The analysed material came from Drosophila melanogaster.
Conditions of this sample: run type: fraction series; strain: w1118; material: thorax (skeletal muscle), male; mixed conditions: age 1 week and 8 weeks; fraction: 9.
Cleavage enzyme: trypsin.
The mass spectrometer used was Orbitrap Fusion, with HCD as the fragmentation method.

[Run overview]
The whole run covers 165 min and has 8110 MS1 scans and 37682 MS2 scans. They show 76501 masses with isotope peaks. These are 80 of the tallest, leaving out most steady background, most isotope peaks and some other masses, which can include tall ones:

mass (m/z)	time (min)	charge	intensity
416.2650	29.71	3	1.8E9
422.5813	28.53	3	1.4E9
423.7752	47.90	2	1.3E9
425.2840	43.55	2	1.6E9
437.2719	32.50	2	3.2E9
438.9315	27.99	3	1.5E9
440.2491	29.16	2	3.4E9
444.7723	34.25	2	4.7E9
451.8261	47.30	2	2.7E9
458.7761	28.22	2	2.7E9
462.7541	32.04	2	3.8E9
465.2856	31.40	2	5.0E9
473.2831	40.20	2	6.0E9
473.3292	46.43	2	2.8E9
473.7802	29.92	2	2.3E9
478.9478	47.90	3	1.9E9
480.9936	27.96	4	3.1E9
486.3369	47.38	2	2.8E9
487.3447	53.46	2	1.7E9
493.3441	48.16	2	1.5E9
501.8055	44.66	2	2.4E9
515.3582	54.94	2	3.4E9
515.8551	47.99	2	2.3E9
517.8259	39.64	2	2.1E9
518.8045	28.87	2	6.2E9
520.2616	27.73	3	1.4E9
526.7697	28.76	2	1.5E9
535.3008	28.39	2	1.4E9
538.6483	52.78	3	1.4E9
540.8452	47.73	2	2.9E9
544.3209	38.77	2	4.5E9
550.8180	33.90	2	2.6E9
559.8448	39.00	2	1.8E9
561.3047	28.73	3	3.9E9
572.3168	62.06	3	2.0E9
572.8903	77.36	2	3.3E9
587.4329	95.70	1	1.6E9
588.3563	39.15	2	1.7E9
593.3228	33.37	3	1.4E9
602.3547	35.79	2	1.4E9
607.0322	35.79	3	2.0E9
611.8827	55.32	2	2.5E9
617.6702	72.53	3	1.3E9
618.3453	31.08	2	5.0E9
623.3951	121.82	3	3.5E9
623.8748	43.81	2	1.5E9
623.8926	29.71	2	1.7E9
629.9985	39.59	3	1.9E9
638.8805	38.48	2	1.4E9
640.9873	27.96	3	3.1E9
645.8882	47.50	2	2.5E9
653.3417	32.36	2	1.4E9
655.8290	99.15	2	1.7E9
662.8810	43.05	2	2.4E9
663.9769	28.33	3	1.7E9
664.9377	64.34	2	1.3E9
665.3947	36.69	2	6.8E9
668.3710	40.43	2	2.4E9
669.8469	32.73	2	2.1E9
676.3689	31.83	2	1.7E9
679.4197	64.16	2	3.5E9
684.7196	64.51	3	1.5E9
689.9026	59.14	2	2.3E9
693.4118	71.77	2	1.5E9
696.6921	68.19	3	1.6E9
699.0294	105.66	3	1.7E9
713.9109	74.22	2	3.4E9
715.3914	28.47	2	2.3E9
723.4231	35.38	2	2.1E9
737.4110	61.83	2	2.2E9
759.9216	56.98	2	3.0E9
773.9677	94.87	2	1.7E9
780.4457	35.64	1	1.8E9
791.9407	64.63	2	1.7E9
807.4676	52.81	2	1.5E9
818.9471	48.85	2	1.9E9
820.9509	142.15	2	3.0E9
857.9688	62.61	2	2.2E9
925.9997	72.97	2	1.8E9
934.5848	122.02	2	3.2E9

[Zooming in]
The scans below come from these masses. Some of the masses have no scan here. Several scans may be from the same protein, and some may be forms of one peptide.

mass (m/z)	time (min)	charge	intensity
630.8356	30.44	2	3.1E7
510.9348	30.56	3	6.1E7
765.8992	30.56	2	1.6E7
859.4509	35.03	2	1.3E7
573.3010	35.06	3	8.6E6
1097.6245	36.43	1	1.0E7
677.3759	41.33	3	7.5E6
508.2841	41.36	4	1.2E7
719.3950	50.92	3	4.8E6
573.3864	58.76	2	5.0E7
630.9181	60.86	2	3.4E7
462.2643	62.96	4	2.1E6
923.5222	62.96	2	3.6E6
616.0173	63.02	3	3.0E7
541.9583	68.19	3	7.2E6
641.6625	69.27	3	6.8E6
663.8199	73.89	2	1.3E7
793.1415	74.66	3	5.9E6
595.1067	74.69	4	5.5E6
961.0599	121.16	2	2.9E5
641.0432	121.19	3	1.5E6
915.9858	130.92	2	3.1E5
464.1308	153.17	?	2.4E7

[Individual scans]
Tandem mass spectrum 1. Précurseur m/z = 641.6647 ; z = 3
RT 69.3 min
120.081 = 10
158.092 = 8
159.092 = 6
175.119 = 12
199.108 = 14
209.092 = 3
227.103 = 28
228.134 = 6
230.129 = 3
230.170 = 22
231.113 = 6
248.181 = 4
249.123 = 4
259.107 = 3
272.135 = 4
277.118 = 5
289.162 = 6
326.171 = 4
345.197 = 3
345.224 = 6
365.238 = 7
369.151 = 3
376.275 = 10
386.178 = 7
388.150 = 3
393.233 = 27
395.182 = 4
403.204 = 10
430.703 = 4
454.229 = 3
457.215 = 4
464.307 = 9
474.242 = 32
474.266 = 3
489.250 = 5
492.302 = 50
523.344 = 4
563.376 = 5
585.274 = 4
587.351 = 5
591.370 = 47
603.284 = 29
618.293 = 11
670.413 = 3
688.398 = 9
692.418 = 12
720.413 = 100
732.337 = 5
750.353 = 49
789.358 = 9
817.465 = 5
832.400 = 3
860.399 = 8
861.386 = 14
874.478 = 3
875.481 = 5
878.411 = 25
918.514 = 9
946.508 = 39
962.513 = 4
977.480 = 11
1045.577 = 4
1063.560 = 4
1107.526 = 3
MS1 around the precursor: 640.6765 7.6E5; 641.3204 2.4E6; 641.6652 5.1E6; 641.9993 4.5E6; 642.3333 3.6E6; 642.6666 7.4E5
Candidates:
#1 [+229.1629]-YVVEPEVQFEANGGR, confident
Protein: UDP-glucose:glycoprotein glucosyltransferase (Uggt, Q09332)
Fragment assignments:
ion	m/z
b4	720.41
b2	492.30
y7	750.35
b3	591.37
b6	946.51
y5	474.24
y6	603.28
int(EP)	227.10
b1	393.23
y8	878.41
tag ion	230.17
int(EP-CO)	199.11
y8-NH3	861.39
a4	692.42
y1	175.12
y9	977.48
y4	403.20
Imm-F	120.08
a2	464.31
a6	918.51
y8-H2O	860.40
y1-NH3	158.09
a1	365.24
y4-NH3	386.18
y3	289.16
int(VQ)	228.13
a3	563.38
b5	817.47
int(FE)	277.12
y7-H2O	732.34
b7	1045.58
y6-H2O	585.27
int(VEP)	326.17
int(FE-CO)	249.12
y8-H2O 2+	430.70
y5-NH3	457.22
y3-NH3	272.14
int(FE-H2O)	259.11
int(PEVQ)	454.23
int(EP-H2O)	209.09
Likely also present: [+229.1629]-DSGENGATSWTLEGLR/3 at m/z 641.32, with y3 345.22, y4 474.27, b3 489.25, y5 587.35, b4 618.29, y6 688.40, b6 789.36, y7 874.48

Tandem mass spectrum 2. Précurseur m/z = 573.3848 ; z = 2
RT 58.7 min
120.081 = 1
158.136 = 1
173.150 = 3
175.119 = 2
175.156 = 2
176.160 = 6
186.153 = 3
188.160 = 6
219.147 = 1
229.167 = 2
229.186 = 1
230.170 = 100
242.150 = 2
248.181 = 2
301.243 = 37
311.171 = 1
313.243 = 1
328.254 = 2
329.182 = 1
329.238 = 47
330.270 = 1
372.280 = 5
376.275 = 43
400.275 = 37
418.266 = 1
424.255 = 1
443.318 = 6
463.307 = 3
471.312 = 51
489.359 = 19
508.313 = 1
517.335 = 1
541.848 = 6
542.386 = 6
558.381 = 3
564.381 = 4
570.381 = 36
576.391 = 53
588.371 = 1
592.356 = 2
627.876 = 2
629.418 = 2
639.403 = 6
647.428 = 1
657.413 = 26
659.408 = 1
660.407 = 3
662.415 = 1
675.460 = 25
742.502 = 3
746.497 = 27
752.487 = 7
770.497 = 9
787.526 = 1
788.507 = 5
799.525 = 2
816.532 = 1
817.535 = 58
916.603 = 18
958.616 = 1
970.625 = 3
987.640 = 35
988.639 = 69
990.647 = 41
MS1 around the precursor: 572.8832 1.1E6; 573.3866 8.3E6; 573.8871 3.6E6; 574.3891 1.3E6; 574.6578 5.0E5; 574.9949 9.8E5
Candidates:
#1 [+229.1629]-VAAVSLK[+229.1629], confident
Protein: ATP-binding cassette sub-family F member 1 (Dmel\CG1703, Q9VYW4)
Fragment assignments:
ion	m/z
tag ion	230.17
y6	817.54
y3	576.39
b3	471.31
b1	329.24
y1	376.28
b2	400.28
a1	301.24
b4	570.38
y5	746.50
b5	657.41
y4	675.46
y2	489.36
b6	770.50
b6-H2O	752.49
a3	443.32
a4	542.39
b5-H2O	639.40
a2	372.28
parent-H2O 2+	564.38
y3-H2O	558.38
a6	742.50
int(AAV)	242.15
a5	629.42
y6-H2O	799.53
int(AAVS)	329.18

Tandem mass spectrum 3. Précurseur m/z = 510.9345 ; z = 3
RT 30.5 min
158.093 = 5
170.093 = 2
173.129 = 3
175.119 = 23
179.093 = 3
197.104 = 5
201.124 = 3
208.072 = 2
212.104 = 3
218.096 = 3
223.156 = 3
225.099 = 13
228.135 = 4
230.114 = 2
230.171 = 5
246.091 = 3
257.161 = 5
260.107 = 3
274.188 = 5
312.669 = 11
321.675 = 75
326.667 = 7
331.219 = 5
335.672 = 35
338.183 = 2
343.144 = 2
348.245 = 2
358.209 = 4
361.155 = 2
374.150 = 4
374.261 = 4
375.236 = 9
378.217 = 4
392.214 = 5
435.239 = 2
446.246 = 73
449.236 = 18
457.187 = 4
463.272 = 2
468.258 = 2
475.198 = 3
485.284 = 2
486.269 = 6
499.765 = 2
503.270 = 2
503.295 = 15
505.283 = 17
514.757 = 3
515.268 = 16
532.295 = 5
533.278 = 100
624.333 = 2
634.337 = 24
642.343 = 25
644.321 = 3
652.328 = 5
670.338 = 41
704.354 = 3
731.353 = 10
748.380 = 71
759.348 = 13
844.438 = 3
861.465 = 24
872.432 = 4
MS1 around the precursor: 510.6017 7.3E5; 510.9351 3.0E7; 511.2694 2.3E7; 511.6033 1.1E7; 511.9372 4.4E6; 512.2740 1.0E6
Candidates:
#1 [+229.1629]-TDSHINMQTVR, confident
Protein: Crossveinless d (cv-d, Q9VF24)
Fragment assignments:
ion	m/z
b3	533.28
b2	446.25
y6	748.38
b4	670.34
b4 2+	335.67
a4	642.34
y5	634.34
y7	861.47
y1	175.12
b6 2+	449.24
a3	505.28
b3-H2O	515.27
y4	503.30
int(SH)	225.10
y6-NH3	731.35
y3	375.24
b4-H2O 2+	326.67
y4-NH3	486.27
tag ion	230.17
int(SH-CO)	197.10
b4-H2O	652.33
b1	331.22
y1-NH3	158.09
y2	274.19
b5 2+	392.21
y2-NH3	257.16
int(NMQ)	374.15
y3-NH3	358.21
int(IN)	228.14
b7 2+	514.76
int(NM)	246.09
int(NM-CO)	218.10
int(MQ)	260.11
int(NMQT)	475.20
int(TV)	201.12
int(QT-H2O)	212.10
y7-NH3	844.44
int(TV-CO)	173.13
y4-H2O	485.28
int(MQT)	361.16
int(QT)	230.11
y8 2+	499.77
int(MQT-H2O)	343.14
int(SHI)	338.18

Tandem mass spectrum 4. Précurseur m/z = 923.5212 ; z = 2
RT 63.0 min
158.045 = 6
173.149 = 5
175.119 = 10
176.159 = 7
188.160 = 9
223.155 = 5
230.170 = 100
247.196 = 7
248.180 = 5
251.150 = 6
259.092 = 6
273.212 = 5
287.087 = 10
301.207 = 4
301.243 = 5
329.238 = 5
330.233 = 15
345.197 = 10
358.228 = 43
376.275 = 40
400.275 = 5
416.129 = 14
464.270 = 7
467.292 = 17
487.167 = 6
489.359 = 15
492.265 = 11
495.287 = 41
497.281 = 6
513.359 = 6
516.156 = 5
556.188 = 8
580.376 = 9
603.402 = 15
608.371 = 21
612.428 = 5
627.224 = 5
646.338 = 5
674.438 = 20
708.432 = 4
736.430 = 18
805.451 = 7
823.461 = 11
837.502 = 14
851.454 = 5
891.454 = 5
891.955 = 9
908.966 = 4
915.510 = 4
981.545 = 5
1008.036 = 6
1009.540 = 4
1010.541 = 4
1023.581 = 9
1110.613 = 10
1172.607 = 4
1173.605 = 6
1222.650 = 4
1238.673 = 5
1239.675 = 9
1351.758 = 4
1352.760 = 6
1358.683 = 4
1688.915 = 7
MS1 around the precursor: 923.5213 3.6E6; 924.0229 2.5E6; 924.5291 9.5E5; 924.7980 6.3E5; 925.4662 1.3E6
Candidates:
#1 [+229.1629]-QHLQSWYANLK[+229.1629], confident
Protein: GH02075p (Tspo, Q9VPR1)
Fragment assignments:
ion	m/z
tag ion	230.17
b1	358.23
b2	495.29
y1	376.28
b3	608.37
y4	674.44
b4	736.43
a2	467.29
a1	330.23
y3	603.40
y2	489.36
y5	837.50
b5	823.46
y7	1110.61
y6	1023.58
a3	580.38
b5-H2O	805.45
y9 M+1	1352.76
int(HL)	251.15
b7 M+1	1173.61
y8	1238.67
a6	981.55
int(HL-CO)	223.16
b7	1172.61
b6 M+1	1010.54
y9	1351.76
b6	1009.54
a4	708.43

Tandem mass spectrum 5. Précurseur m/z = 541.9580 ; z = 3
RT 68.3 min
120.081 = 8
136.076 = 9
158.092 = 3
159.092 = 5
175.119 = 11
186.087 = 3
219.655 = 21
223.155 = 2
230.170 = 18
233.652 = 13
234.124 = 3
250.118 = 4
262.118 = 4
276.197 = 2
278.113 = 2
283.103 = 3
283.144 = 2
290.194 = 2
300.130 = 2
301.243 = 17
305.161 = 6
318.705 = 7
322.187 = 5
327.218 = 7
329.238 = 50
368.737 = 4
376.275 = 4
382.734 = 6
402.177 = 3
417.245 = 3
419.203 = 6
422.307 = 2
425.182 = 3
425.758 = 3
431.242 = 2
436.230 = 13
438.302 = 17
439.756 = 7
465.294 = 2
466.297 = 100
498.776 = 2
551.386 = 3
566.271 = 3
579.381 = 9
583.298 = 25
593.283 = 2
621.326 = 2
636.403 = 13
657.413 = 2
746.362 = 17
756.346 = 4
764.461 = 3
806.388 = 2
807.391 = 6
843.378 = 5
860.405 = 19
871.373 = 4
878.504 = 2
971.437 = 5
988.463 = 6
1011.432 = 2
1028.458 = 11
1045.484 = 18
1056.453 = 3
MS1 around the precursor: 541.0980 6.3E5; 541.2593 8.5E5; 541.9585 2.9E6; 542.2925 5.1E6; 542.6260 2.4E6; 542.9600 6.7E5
Candidates:
#1 [+229.1629]-VHIGQNYFNFR, confident
Protein: Crossveinless d (cv-d, Q9VF24)
Fragment assignments:
ion	m/z
b2	466.30
b1	329.24
y4	583.30
y6	860.41
y8	1045.48
tag ion	230.17
a2	438.30
y5	746.36
a1	301.24
b4	636.40
b2 2+	233.65
y3	436.23
y8-NH3	1028.46
y1	175.12
b3	579.38
Imm-Y	136.08
Imm-F	120.08
b4 2+	318.71
b6 2+	439.76
y3-NH3	419.20
b5 2+	382.73
y7	988.46
y2-NH3	305.16
y2	322.19
y6-NH3	843.38
y7-NH3	971.44
int(FN)	262.12
int(NY-CO)	250.12
int(GQ)	186.09
int(FN-CO)	234.12
a3	551.39
y1-NH3	158.09
y4-NH3	566.27
int(NYF)	425.18
b5	764.46
b6-NH3 2+	431.24
b3 2+	290.19
int(NY)	278.11
int(GQN)	300.13
b6	878.50

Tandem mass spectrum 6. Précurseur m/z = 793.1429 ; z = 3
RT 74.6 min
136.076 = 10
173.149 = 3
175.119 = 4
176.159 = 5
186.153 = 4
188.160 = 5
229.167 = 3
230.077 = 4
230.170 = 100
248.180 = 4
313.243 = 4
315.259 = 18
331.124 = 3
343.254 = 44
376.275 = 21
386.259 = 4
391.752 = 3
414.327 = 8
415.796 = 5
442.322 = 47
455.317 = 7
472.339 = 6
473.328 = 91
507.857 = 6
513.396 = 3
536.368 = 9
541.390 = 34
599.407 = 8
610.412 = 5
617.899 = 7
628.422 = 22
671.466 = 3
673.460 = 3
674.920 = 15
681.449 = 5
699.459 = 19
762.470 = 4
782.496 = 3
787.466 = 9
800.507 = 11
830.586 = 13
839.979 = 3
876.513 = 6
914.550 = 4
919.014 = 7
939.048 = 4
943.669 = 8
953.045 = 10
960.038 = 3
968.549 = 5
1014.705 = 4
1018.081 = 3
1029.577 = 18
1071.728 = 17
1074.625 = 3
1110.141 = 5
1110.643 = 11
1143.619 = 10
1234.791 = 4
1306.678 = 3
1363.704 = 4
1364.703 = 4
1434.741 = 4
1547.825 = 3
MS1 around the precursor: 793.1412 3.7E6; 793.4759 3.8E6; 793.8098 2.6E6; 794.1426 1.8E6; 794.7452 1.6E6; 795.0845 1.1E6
Candidates:
#1 [+229.1629]-LVVSATNDNYGALK[+229.1629]PK[+229.1629], confident
Protein: Serine protease K12H4.7 (Dmel\CG9953, Q9VS02)
Fragment assignments:
ion	m/z
tag ion	230.17
y2	473.33
b2	442.32
b1	343.25
b3	541.39
b4	628.42
y1	376.28
b5	699.46
b8	1029.58
a1	315.26
y6	1071.73
y8 2+	674.92
y3	830.59
b6	800.51
b9	1143.62
Imm-Y	136.08
b14 2+	953.05
y6 2+	536.37
parent-NH3 3+	787.47
a2	414.33
y4	943.67
int(GALK[+229.1629])	599.41
y2-H2O	455.32
y7 2+	617.90
y13 2+	919.01
y4 2+	472.34
y5 2+	507.86
b5-H2O	681.45
y3 2+	415.80
b4-H2O	610.41
y14 2+	968.55
y5	1014.71
b12	1434.74
b11 M+1	1364.70
y7	1234.79
b7	914.55
b11	1363.70
int(ND)	230.08
y15 2+	1018.08
a3	513.40
y11 2+	839.98
b6-H2O	782.50
b10	1306.68
a5	671.47
int(TND)	331.12
b13	1547.83
y14-NH3 2+	960.04

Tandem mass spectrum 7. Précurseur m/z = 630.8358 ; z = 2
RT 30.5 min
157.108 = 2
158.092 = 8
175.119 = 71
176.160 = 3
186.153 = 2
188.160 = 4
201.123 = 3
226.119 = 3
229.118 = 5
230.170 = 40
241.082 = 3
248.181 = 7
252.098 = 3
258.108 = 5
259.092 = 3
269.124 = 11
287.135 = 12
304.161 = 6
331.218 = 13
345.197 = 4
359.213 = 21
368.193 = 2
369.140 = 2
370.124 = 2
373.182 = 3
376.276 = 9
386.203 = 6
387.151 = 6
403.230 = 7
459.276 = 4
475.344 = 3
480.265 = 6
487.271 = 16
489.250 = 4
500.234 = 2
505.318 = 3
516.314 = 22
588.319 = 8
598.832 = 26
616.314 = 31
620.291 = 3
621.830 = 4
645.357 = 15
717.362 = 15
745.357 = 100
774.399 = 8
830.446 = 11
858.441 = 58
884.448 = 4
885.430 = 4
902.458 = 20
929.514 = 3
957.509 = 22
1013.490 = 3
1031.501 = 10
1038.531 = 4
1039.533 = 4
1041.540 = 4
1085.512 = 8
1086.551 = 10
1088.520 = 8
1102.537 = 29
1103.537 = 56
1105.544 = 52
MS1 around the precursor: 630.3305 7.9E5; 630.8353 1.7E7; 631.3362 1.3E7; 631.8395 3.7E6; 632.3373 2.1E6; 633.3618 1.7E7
Candidates:
#1 [+229.1629]-EQEEIVER, confident
Protein: Syntaxin-5 (Syx5, Q24509)
Fragment assignments:
ion	m/z
b4	745.36
y1	175.12
b5	858.44
tag ion	230.17
b3	616.31
b6	957.51
y4	516.31
b1	359.21
y7	902.46
b2	487.27
y5	645.36
a4	717.36
a1	331.22
y2-NH3	287.14
a5	830.45
b7	1086.55
y1-NH3	158.09
y6	774.40
a3	588.32
y3	403.23
y3-NH3	386.20
int(QEE)	387.15
y2	304.16
int(VE)	229.12
int(QE)	258.11
parent-H2O 2+	621.83
y7-H2O	884.45
y7-NH3	885.43
a2	459.28
int(VE-CO)	201.12
a6	929.51
int(EE-H2O)	241.08
int(EE)	259.09
int(QEE-H2O)	369.14
int(QEEI)	500.23
y1-H2O	157.11

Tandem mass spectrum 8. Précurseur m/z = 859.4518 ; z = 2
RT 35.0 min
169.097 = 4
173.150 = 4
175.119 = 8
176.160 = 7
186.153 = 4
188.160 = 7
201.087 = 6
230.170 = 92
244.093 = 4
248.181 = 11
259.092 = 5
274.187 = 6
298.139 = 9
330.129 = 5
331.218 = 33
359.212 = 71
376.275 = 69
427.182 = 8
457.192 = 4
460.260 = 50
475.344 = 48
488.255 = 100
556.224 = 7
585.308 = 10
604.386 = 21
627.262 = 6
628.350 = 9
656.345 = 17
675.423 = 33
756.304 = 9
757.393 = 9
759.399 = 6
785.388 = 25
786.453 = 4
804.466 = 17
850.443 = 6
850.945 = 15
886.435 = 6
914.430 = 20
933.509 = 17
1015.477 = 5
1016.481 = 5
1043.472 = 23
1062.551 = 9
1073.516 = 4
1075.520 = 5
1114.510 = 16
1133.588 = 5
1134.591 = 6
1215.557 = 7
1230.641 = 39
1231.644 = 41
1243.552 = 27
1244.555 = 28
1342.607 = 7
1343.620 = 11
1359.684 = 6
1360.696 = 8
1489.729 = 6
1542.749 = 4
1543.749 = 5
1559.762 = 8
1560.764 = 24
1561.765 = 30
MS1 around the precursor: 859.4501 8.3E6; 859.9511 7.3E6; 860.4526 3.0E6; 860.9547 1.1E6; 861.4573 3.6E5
Candidates:
#1 [+229.1629]-EEPAEEEAEVK[+229.1629], confident
Protein: Nucleolar protein 58 (nop5, Q9VM69)
Fragment assignments:
ion	m/z
b2	488.26
tag ion	230.17
b1	359.21
y1	376.28
a2	460.26
y2	475.34
y9 M+1	1231.64
y9	1230.64
y4	675.42
a1	331.22
b9 M+1	1244.56
b9	1243.55
b5	785.39
b7	1043.47
y3	604.39
b6	914.43
b4	656.35
y6	933.51
y5	804.47
b8	1114.51
b3	585.31
y7	1062.55
a5	757.39
a4	628.35
int(EPA)	298.14
int(EPAE)	427.18
y10 M+1	1360.70
int(PAEEE)	556.22
a9	1215.56
y8 M+1	1134.59
int(AE)	201.09
y10	1359.68
parent-H2O 2+	850.44
int(PAEEEA)	627.26
a6	886.44
y8	1133.59
int(EE)	259.09
a7 M+1	1016.48
int(AEE)	330.13
a7	1015.48
int(PA)	169.10
y5-H2O	786.45

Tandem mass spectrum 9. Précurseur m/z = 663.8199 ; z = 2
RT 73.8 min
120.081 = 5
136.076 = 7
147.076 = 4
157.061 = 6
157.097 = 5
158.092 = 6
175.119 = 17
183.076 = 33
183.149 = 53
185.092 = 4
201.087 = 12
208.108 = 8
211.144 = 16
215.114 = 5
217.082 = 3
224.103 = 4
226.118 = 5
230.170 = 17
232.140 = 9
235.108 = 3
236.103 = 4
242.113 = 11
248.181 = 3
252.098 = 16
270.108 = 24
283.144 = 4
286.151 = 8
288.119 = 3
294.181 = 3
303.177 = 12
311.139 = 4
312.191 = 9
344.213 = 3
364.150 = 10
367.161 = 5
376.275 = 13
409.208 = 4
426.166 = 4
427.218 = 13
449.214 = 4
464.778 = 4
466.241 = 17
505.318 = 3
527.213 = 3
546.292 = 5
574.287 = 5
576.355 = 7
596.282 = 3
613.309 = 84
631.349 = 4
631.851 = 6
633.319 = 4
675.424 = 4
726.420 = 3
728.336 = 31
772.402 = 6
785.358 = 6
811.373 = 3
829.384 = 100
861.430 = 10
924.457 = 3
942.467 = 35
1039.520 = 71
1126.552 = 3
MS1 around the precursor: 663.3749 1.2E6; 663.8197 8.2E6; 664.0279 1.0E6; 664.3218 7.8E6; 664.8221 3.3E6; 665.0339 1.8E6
Candidates:
#1 [+42.0106]-ASSPITDFYAGR, confident
Protein: Putative fatty acyl-CoA reductase CG8306 (CG8306, Q960W6)
Fragment assignments:
ion	m/z
y7	829.38
y5	613.31
y9	1039.52
int(PI-CO)	183.15
y8	942.47
b2-H2O	183.08
y6	728.34
b3-H2O	270.11
y1	175.12
y4	466.24
int(PI)	211.14
int(PITD)	427.22
b2	201.09
y3	303.18
int(TDF)	364.15
y2	232.14
int(PIT)	312.19
y3-NH3	286.15
Imm-Y	136.08
y1-NH3	158.09
Imm-F	120.08
b4-H2O	367.16
y2-NH3	215.11
int(SP-CO)	157.10
int(PITDF)	574.29
y4-NH3	449.21
int(SP)	185.09
int(FY-CO)	283.14
int(FY)	311.14
int(DFY)	426.17
int(PIT-H2O)	294.18
int(TD)	217.08
int(TDFY)	527.21
y5-NH3	596.28
y8-H2O	924.46
int(YA)	235.11
y10	1126.55
y7-H2O	811.37
b3	288.12

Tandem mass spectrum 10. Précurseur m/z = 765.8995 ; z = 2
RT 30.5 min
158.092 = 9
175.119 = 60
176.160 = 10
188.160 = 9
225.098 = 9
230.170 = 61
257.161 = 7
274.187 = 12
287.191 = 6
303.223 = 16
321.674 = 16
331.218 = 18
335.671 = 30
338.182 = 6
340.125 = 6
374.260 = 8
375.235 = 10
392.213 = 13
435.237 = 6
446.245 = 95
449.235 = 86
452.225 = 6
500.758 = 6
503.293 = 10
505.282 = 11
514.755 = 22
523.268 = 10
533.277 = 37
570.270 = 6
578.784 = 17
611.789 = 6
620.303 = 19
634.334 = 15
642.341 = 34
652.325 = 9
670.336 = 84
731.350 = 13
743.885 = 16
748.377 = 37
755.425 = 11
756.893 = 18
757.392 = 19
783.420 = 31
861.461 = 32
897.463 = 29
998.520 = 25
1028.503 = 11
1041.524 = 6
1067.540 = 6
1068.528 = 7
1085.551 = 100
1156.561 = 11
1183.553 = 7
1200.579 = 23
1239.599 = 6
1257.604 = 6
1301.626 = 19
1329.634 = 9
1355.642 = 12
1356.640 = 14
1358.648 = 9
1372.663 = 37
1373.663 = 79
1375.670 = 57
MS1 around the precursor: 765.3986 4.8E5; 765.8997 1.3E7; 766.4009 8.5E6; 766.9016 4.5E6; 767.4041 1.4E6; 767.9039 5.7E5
Same neutral mass as scan 3, in a different charge state and at about the same time. The peaks in common include scan 3's b7 2+, y1, y2, y3, y4, y5, y6 and y7.
Candidates:
#1 [+229.1629]-TDSHINMQTVR, confident
Protein: Crossveinless d (cv-d, Q9VF24)
Fragment assignments:
ion	m/z
y9	1085.55
b2	446.25
b6 2+	449.24
b4	670.34
tag ion	230.17
y1	175.12
y6	748.38
b3	533.28
a4	642.34
y7	861.46
b5	783.42
b6	897.46
y8	998.52
y10	1200.58
b7 2+	514.76
parent-NH3 2+	757.39
b9-H2O 2+	620.30
parent-H2O 2+	756.89
b1	331.22
b8 2+	578.78
a1	303.22
y5	634.33
b5 2+	392.21
y6-NH3	731.35
y2	274.19
b8	1156.56
b7	1028.50
a3	505.28
a5	755.43
y4	503.29
y3	375.24
b4-H2O	652.33
int(SH)	225.10
y1-NH3	158.09
y9-NH3	1068.53
y2-NH3	257.16
y10-NH3	1183.55
b8-NH3 2+	570.27
b9	1257.60
y9-H2O	1067.54
int(SHIN)	452.23
int(SHI)	338.18
int(DSH)	340.13
b9-H2O	1239.60

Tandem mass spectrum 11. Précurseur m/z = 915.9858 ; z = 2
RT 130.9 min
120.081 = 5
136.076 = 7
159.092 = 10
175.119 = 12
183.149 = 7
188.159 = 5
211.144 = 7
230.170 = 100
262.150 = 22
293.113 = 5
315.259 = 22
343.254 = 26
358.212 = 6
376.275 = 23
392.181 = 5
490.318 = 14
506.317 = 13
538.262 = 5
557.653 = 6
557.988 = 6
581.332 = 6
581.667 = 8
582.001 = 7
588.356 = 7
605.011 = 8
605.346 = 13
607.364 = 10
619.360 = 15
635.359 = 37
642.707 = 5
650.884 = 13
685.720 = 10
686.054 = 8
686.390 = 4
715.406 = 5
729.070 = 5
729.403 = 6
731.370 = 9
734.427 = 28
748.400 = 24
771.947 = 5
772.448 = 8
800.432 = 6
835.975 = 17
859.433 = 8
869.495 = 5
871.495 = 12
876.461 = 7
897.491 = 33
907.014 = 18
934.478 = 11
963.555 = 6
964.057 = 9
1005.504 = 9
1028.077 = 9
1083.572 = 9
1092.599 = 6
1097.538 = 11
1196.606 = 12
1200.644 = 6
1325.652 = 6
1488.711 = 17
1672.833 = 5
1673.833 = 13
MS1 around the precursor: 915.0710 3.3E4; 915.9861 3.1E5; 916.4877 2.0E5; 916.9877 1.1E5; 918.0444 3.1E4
Candidates:
#1 [+229.1629]-IYEVYWPIFESR, confident
Protein: Crossveinless d (cv-d, Q9VF24)
Fragment assignments:
ion	m/z
tag ion	230.17
b3	635.36
b5	897.49
b4	734.43
b1	343.25
y6	748.40
a1	315.26
y2	262.15
y11	1488.71
b2	506.32
y1	175.12
y9	1196.61
y7	934.48
y8	1097.54
Imm-W	159.09
a3	607.36
y6-NH3	731.37
b6	1083.57
int(PI)	211.14
int(PI-CO)	183.15
Imm-Y	136.08
y10	1325.65
int(PIF)	358.21
int(YE)	293.11
int(YEV)	392.18
a5	869.50
Imm-F	120.08
y4	538.26

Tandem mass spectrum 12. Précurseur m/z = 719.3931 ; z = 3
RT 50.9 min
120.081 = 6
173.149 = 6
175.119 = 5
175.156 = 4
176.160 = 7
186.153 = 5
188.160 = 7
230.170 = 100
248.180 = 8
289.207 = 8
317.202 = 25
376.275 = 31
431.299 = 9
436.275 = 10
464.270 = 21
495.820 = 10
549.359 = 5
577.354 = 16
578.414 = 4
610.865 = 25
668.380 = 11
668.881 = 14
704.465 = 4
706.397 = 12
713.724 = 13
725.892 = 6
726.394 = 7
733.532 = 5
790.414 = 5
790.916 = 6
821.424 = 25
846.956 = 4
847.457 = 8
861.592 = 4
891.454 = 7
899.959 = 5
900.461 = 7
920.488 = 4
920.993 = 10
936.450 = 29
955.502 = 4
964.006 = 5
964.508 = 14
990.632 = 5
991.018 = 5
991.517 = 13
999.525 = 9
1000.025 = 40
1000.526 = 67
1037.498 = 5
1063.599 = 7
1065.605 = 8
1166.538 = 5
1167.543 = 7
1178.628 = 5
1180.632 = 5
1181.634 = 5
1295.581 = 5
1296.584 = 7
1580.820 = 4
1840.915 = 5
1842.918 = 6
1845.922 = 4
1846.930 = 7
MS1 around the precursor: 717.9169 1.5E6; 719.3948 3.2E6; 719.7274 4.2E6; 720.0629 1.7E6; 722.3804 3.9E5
Candidates:
#1 [+229.1629]-SFLEDDTEEQK[+229.1629]K[+229.1629], confident
Protein: GM01918p (HP1b, Q95SE0)
Fragment assignments:
ion	m/z
tag ion	230.17
y1	376.28
b6	936.45
y6 2+	610.87
b5	821.42
b1	317.20
b2	464.27
b3	577.35
y7 2+ M+1	668.88
parent-NH3 3+	713.72
b4	706.40
y7 2+	668.38
y4 2+	495.82
a2	436.28
y3 2+	431.30
a1	289.21
y10 2+ M+1	847.46
b8 M+1	1167.54
y8 2+ M+1	726.39
b9 M+1	1296.58
y9 2+ M+1	790.92
y8 2+	725.89
Imm-F	120.08
a3	549.36
y4	990.63
y2	733.53
b8	1166.54
b9	1295.58
b7	1037.50
y9 2+	790.41
y3	861.59
y10 2+	846.96
y11 2+	920.49

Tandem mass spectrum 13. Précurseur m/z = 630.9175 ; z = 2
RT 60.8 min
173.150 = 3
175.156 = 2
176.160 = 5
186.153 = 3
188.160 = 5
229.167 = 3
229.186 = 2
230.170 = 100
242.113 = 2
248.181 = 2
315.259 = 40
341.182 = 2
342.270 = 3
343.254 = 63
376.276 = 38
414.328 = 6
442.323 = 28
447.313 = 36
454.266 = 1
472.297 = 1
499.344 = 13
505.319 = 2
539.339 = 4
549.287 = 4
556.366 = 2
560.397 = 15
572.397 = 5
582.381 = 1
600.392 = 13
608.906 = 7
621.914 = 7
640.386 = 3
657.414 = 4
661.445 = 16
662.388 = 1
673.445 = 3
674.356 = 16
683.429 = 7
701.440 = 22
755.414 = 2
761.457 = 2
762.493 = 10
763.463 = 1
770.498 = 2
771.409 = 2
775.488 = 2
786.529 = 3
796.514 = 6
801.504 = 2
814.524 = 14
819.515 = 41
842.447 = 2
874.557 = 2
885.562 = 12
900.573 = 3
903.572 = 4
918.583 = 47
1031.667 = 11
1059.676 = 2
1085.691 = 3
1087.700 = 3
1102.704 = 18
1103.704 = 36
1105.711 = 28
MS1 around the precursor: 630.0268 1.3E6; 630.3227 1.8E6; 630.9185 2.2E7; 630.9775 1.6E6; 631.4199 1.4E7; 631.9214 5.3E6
Candidates:
#1 [+229.1629]-IVGTTIAK[+229.1629], confident
Protein: Terminal uridylyltransferase Tailor (Tailor, Q9VI58)
Fragment assignments:
ion	m/z
tag ion	230.17
b1	343.25
y7	918.58
y6	819.52
a1	315.26
y1	376.28
y2	447.31
b2	442.32
b5	701.44
y4	661.45
y3	560.40
b6	814.52
b4	600.39
b3	499.34
b7	885.56
y5	762.49
b5-H2O	683.43
parent-H2O 2+	621.91
a2	414.33
b6-H2O	796.51
a4	572.40
a6	786.53
a5	673.45
y7-H2O	900.57
y6-H2O	801.50
b4-H2O	582.38

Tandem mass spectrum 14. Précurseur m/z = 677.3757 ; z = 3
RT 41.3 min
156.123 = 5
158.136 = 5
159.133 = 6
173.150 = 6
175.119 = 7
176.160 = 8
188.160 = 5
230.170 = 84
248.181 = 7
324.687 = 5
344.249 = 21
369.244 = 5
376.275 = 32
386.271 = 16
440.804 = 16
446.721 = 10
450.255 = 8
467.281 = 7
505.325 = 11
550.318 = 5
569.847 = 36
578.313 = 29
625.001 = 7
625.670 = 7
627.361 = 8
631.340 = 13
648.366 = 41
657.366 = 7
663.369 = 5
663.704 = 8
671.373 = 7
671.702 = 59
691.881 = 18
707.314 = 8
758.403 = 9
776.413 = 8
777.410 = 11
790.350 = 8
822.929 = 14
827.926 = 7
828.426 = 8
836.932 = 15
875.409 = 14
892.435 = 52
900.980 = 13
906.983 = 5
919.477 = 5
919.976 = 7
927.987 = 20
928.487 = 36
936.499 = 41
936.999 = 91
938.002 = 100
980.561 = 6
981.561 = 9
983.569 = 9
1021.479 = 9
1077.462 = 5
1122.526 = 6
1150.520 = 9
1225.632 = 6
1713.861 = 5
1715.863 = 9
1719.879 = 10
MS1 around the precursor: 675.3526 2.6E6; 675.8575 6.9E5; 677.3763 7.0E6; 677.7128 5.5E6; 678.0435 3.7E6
Candidates:
#1 [+229.1629]-RFDEDEEFK[+229.1629]K[+229.1629], confident
Protein: Probable arginine--tRNA ligase, cytoplasmic (ArgRS, Q9VXN4)
Fragment assignments:
ion	m/z
tag ion	230.17
parent-NH3 3+	671.70
b5	892.44
b3	648.37
y5 2+	569.85
y1	376.28
y7 2+	691.88
y3 2+	440.80
b1	386.27
y9 2+	822.93
b5-NH3	875.41
b3-NH3	631.34
b4	777.41
y4 2+	505.33
b5 2+	446.72
b7	1150.52
b6	1021.48
b9 2+ M+1	828.43
y6 2+	627.36
b9 2+	827.93
parent-H2O 3+	671.37
a7	1122.53
b3 2+	324.69

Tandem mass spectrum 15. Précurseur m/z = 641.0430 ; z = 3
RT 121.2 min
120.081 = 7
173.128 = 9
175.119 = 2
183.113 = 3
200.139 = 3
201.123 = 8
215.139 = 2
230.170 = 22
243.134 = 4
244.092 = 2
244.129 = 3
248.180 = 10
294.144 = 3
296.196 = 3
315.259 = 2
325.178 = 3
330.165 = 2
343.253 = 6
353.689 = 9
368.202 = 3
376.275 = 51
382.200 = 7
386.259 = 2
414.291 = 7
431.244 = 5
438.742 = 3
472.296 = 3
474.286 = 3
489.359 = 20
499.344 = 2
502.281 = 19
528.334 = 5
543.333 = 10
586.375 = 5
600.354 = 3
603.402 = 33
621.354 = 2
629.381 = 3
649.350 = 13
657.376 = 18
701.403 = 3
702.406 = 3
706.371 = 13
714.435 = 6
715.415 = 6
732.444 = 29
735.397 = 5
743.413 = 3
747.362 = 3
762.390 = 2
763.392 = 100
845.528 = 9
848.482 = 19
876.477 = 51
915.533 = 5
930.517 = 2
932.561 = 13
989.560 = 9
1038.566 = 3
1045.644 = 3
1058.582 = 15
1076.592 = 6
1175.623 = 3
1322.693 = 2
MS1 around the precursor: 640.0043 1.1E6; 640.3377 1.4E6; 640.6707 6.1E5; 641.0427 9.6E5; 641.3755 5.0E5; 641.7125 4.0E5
Candidates:
#1 [+229.1629]-SNAFGGILSLENLK[+229.1629], confident
Protein: E3 ubiquitin-protein ligase Ufd4 (Ufd4, Q9VL06)
Fragment assignments:
ion	m/z
b6	763.39
y1	376.28
b7	876.48
y3	603.40
y4	732.44
tag ion	230.17
y2	489.36
a7	848.48
b3	502.28
b9-H2O	1058.58
b4	649.35
y6	932.56
b5	706.37
b8	989.56
y5	845.53
int(LS-CO)	173.13
int(LS)	201.12
Imm-F	120.08
y4-NH3	715.42
y4-H2O	714.44
b9	1076.59
y3-NH3	586.38
a6	735.40
b2	431.24
y6-NH3	915.53
int(LE)	243.13
a3	474.29
int(LS-H2O)	183.11
y7	1045.64
int(LE-CO)	215.14
int(EN)	244.09
a4	621.35
int(SLE)	330.17

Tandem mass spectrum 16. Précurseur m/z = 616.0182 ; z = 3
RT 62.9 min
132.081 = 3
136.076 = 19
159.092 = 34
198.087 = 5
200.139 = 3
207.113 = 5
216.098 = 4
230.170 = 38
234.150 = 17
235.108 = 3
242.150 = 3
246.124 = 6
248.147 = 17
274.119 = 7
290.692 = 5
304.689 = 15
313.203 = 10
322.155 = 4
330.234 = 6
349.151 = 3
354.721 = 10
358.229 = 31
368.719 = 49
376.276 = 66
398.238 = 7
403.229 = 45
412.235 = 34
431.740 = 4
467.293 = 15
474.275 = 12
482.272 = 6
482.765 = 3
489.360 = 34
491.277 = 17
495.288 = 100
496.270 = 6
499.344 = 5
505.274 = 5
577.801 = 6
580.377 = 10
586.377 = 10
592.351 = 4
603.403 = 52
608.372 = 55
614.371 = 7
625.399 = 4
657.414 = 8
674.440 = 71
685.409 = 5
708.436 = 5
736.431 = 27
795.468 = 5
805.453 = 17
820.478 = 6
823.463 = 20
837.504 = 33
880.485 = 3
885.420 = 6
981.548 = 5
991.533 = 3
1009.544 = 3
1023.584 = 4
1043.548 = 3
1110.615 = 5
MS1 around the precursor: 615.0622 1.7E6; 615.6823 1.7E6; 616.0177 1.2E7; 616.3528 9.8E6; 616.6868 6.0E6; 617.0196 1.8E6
Same neutral mass as scan 4, in a different charge state and at about the same time. Recurring here: scan 4's b6, y1, y2, y3, y4, y5, y6 and y7.
Candidates:
#1 [+229.1629]-QHLQSWYANLK[+229.1629], confident
Protein: GH02075p (Tspo, Q9VPR1)
Fragment assignments:
ion	m/z
b2	495.29
y4	674.44
y1	376.28
b3	608.37
y3	603.40
b4 2+	368.72
b5-H2O 2+	403.23
tag ion	230.17
b5 2+	412.24
Imm-W	159.09
y2	489.36
y5	837.50
b1	358.23
b4	736.43
b5	823.46
Imm-Y	136.08
b2 2+	248.15
b5-H2O	805.45
a2	467.29
b3 2+	304.69
y3-NH3	586.38
a3	580.38
y4-NH3	657.41
int(SW)	274.12
y5-NH3	820.48
a1	330.23
b6-H2O 2+	496.27
int(SW-CO)	246.12
b7-H2O 2+	577.80
a5	795.47
y7	1110.62
a4	708.44
int(YA-CO)	207.11
a6	981.55
int(QS-H2O)	198.09
b6 2+	505.27
y6	1023.58
int(QS)	216.10
int(LQ)	242.15
b6	1009.54
int(YAN)	349.15
b6-H2O	991.53
int(YA)	235.11

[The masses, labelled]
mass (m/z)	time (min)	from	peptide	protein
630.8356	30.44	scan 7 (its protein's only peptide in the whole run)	[+229.1629]-EQEEIVER	Syx5 (rests on one peptide)
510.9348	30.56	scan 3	[+229.1629]-TDSHINMQTVR	cv-d
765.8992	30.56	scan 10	[+229.1629]-TDSHINMQTVR	cv-d
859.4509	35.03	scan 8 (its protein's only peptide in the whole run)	[+229.1629]-EEPAEEEAEVK[+229.1629]	nop5 (rests on one peptide)
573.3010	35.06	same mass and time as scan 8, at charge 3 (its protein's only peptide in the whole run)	[+229.1629]-EEPAEEEAEVK[+229.1629]	nop5 (rests on one peptide)
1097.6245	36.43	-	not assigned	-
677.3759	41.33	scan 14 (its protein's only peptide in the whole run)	[+229.1629]-RFDEDEEFK[+229.1629]K[+229.1629]	ArgRS (rests on one peptide)
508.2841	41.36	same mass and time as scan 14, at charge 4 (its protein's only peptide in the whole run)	[+229.1629]-RFDEDEEFK[+229.1629]K[+229.1629]	ArgRS (rests on one peptide)
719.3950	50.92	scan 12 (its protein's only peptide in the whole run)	[+229.1629]-SFLEDDTEEQK[+229.1629]K[+229.1629]	HP1b (rests on one peptide)
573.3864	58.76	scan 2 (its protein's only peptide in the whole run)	[+229.1629]-VAAVSLK[+229.1629]	ATP-binding cassette sub-family F member 1 (Q9VYW4) (rests on one peptide)
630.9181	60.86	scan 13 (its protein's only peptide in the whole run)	[+229.1629]-IVGTTIAK[+229.1629]	Tailor (rests on one peptide)
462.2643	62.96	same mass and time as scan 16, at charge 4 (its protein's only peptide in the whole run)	[+229.1629]-QHLQSWYANLK[+229.1629]	Tspo (rests on one peptide)
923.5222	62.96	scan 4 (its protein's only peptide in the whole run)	[+229.1629]-QHLQSWYANLK[+229.1629]	Tspo (rests on one peptide)
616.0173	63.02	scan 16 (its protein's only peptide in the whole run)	[+229.1629]-QHLQSWYANLK[+229.1629]	Tspo (rests on one peptide)
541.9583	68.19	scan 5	[+229.1629]-VHIGQNYFNFR	cv-d
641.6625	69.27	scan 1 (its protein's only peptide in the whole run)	[+229.1629]-YVVEPEVQFEANGGR	Uggt (rests on one peptide)
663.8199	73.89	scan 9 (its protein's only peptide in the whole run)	[+42.0106]-ASSPITDFYAGR	CG8306 (rests on one peptide)
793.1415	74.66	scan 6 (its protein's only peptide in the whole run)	[+229.1629]-LVVSATNDNYGALK[+229.1629]PK[+229.1629]	Serine protease K12H4.7 (Q9VS02) (rests on one peptide)
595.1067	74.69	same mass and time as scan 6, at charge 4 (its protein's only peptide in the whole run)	[+229.1629]-LVVSATNDNYGALK[+229.1629]PK[+229.1629]	Serine protease K12H4.7 (Q9VS02) (rests on one peptide)
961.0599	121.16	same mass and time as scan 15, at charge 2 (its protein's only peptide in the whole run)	[+229.1629]-SNAFGGILSLENLK[+229.1629]	Ufd4 (rests on one peptide)
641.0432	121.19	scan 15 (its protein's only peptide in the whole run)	[+229.1629]-SNAFGGILSLENLK[+229.1629]	Ufd4 (rests on one peptide)
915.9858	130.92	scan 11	[+229.1629]-IYEVYWPIFESR	cv-d
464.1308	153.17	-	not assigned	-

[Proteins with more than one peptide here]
- Scans 3, 5, 10 and 11: 3 peptides of Crossveinless d (cv-d, Q9VF24). These scans cover residues 536-547, 769-779 and 1337-1347 of its 1470 residues.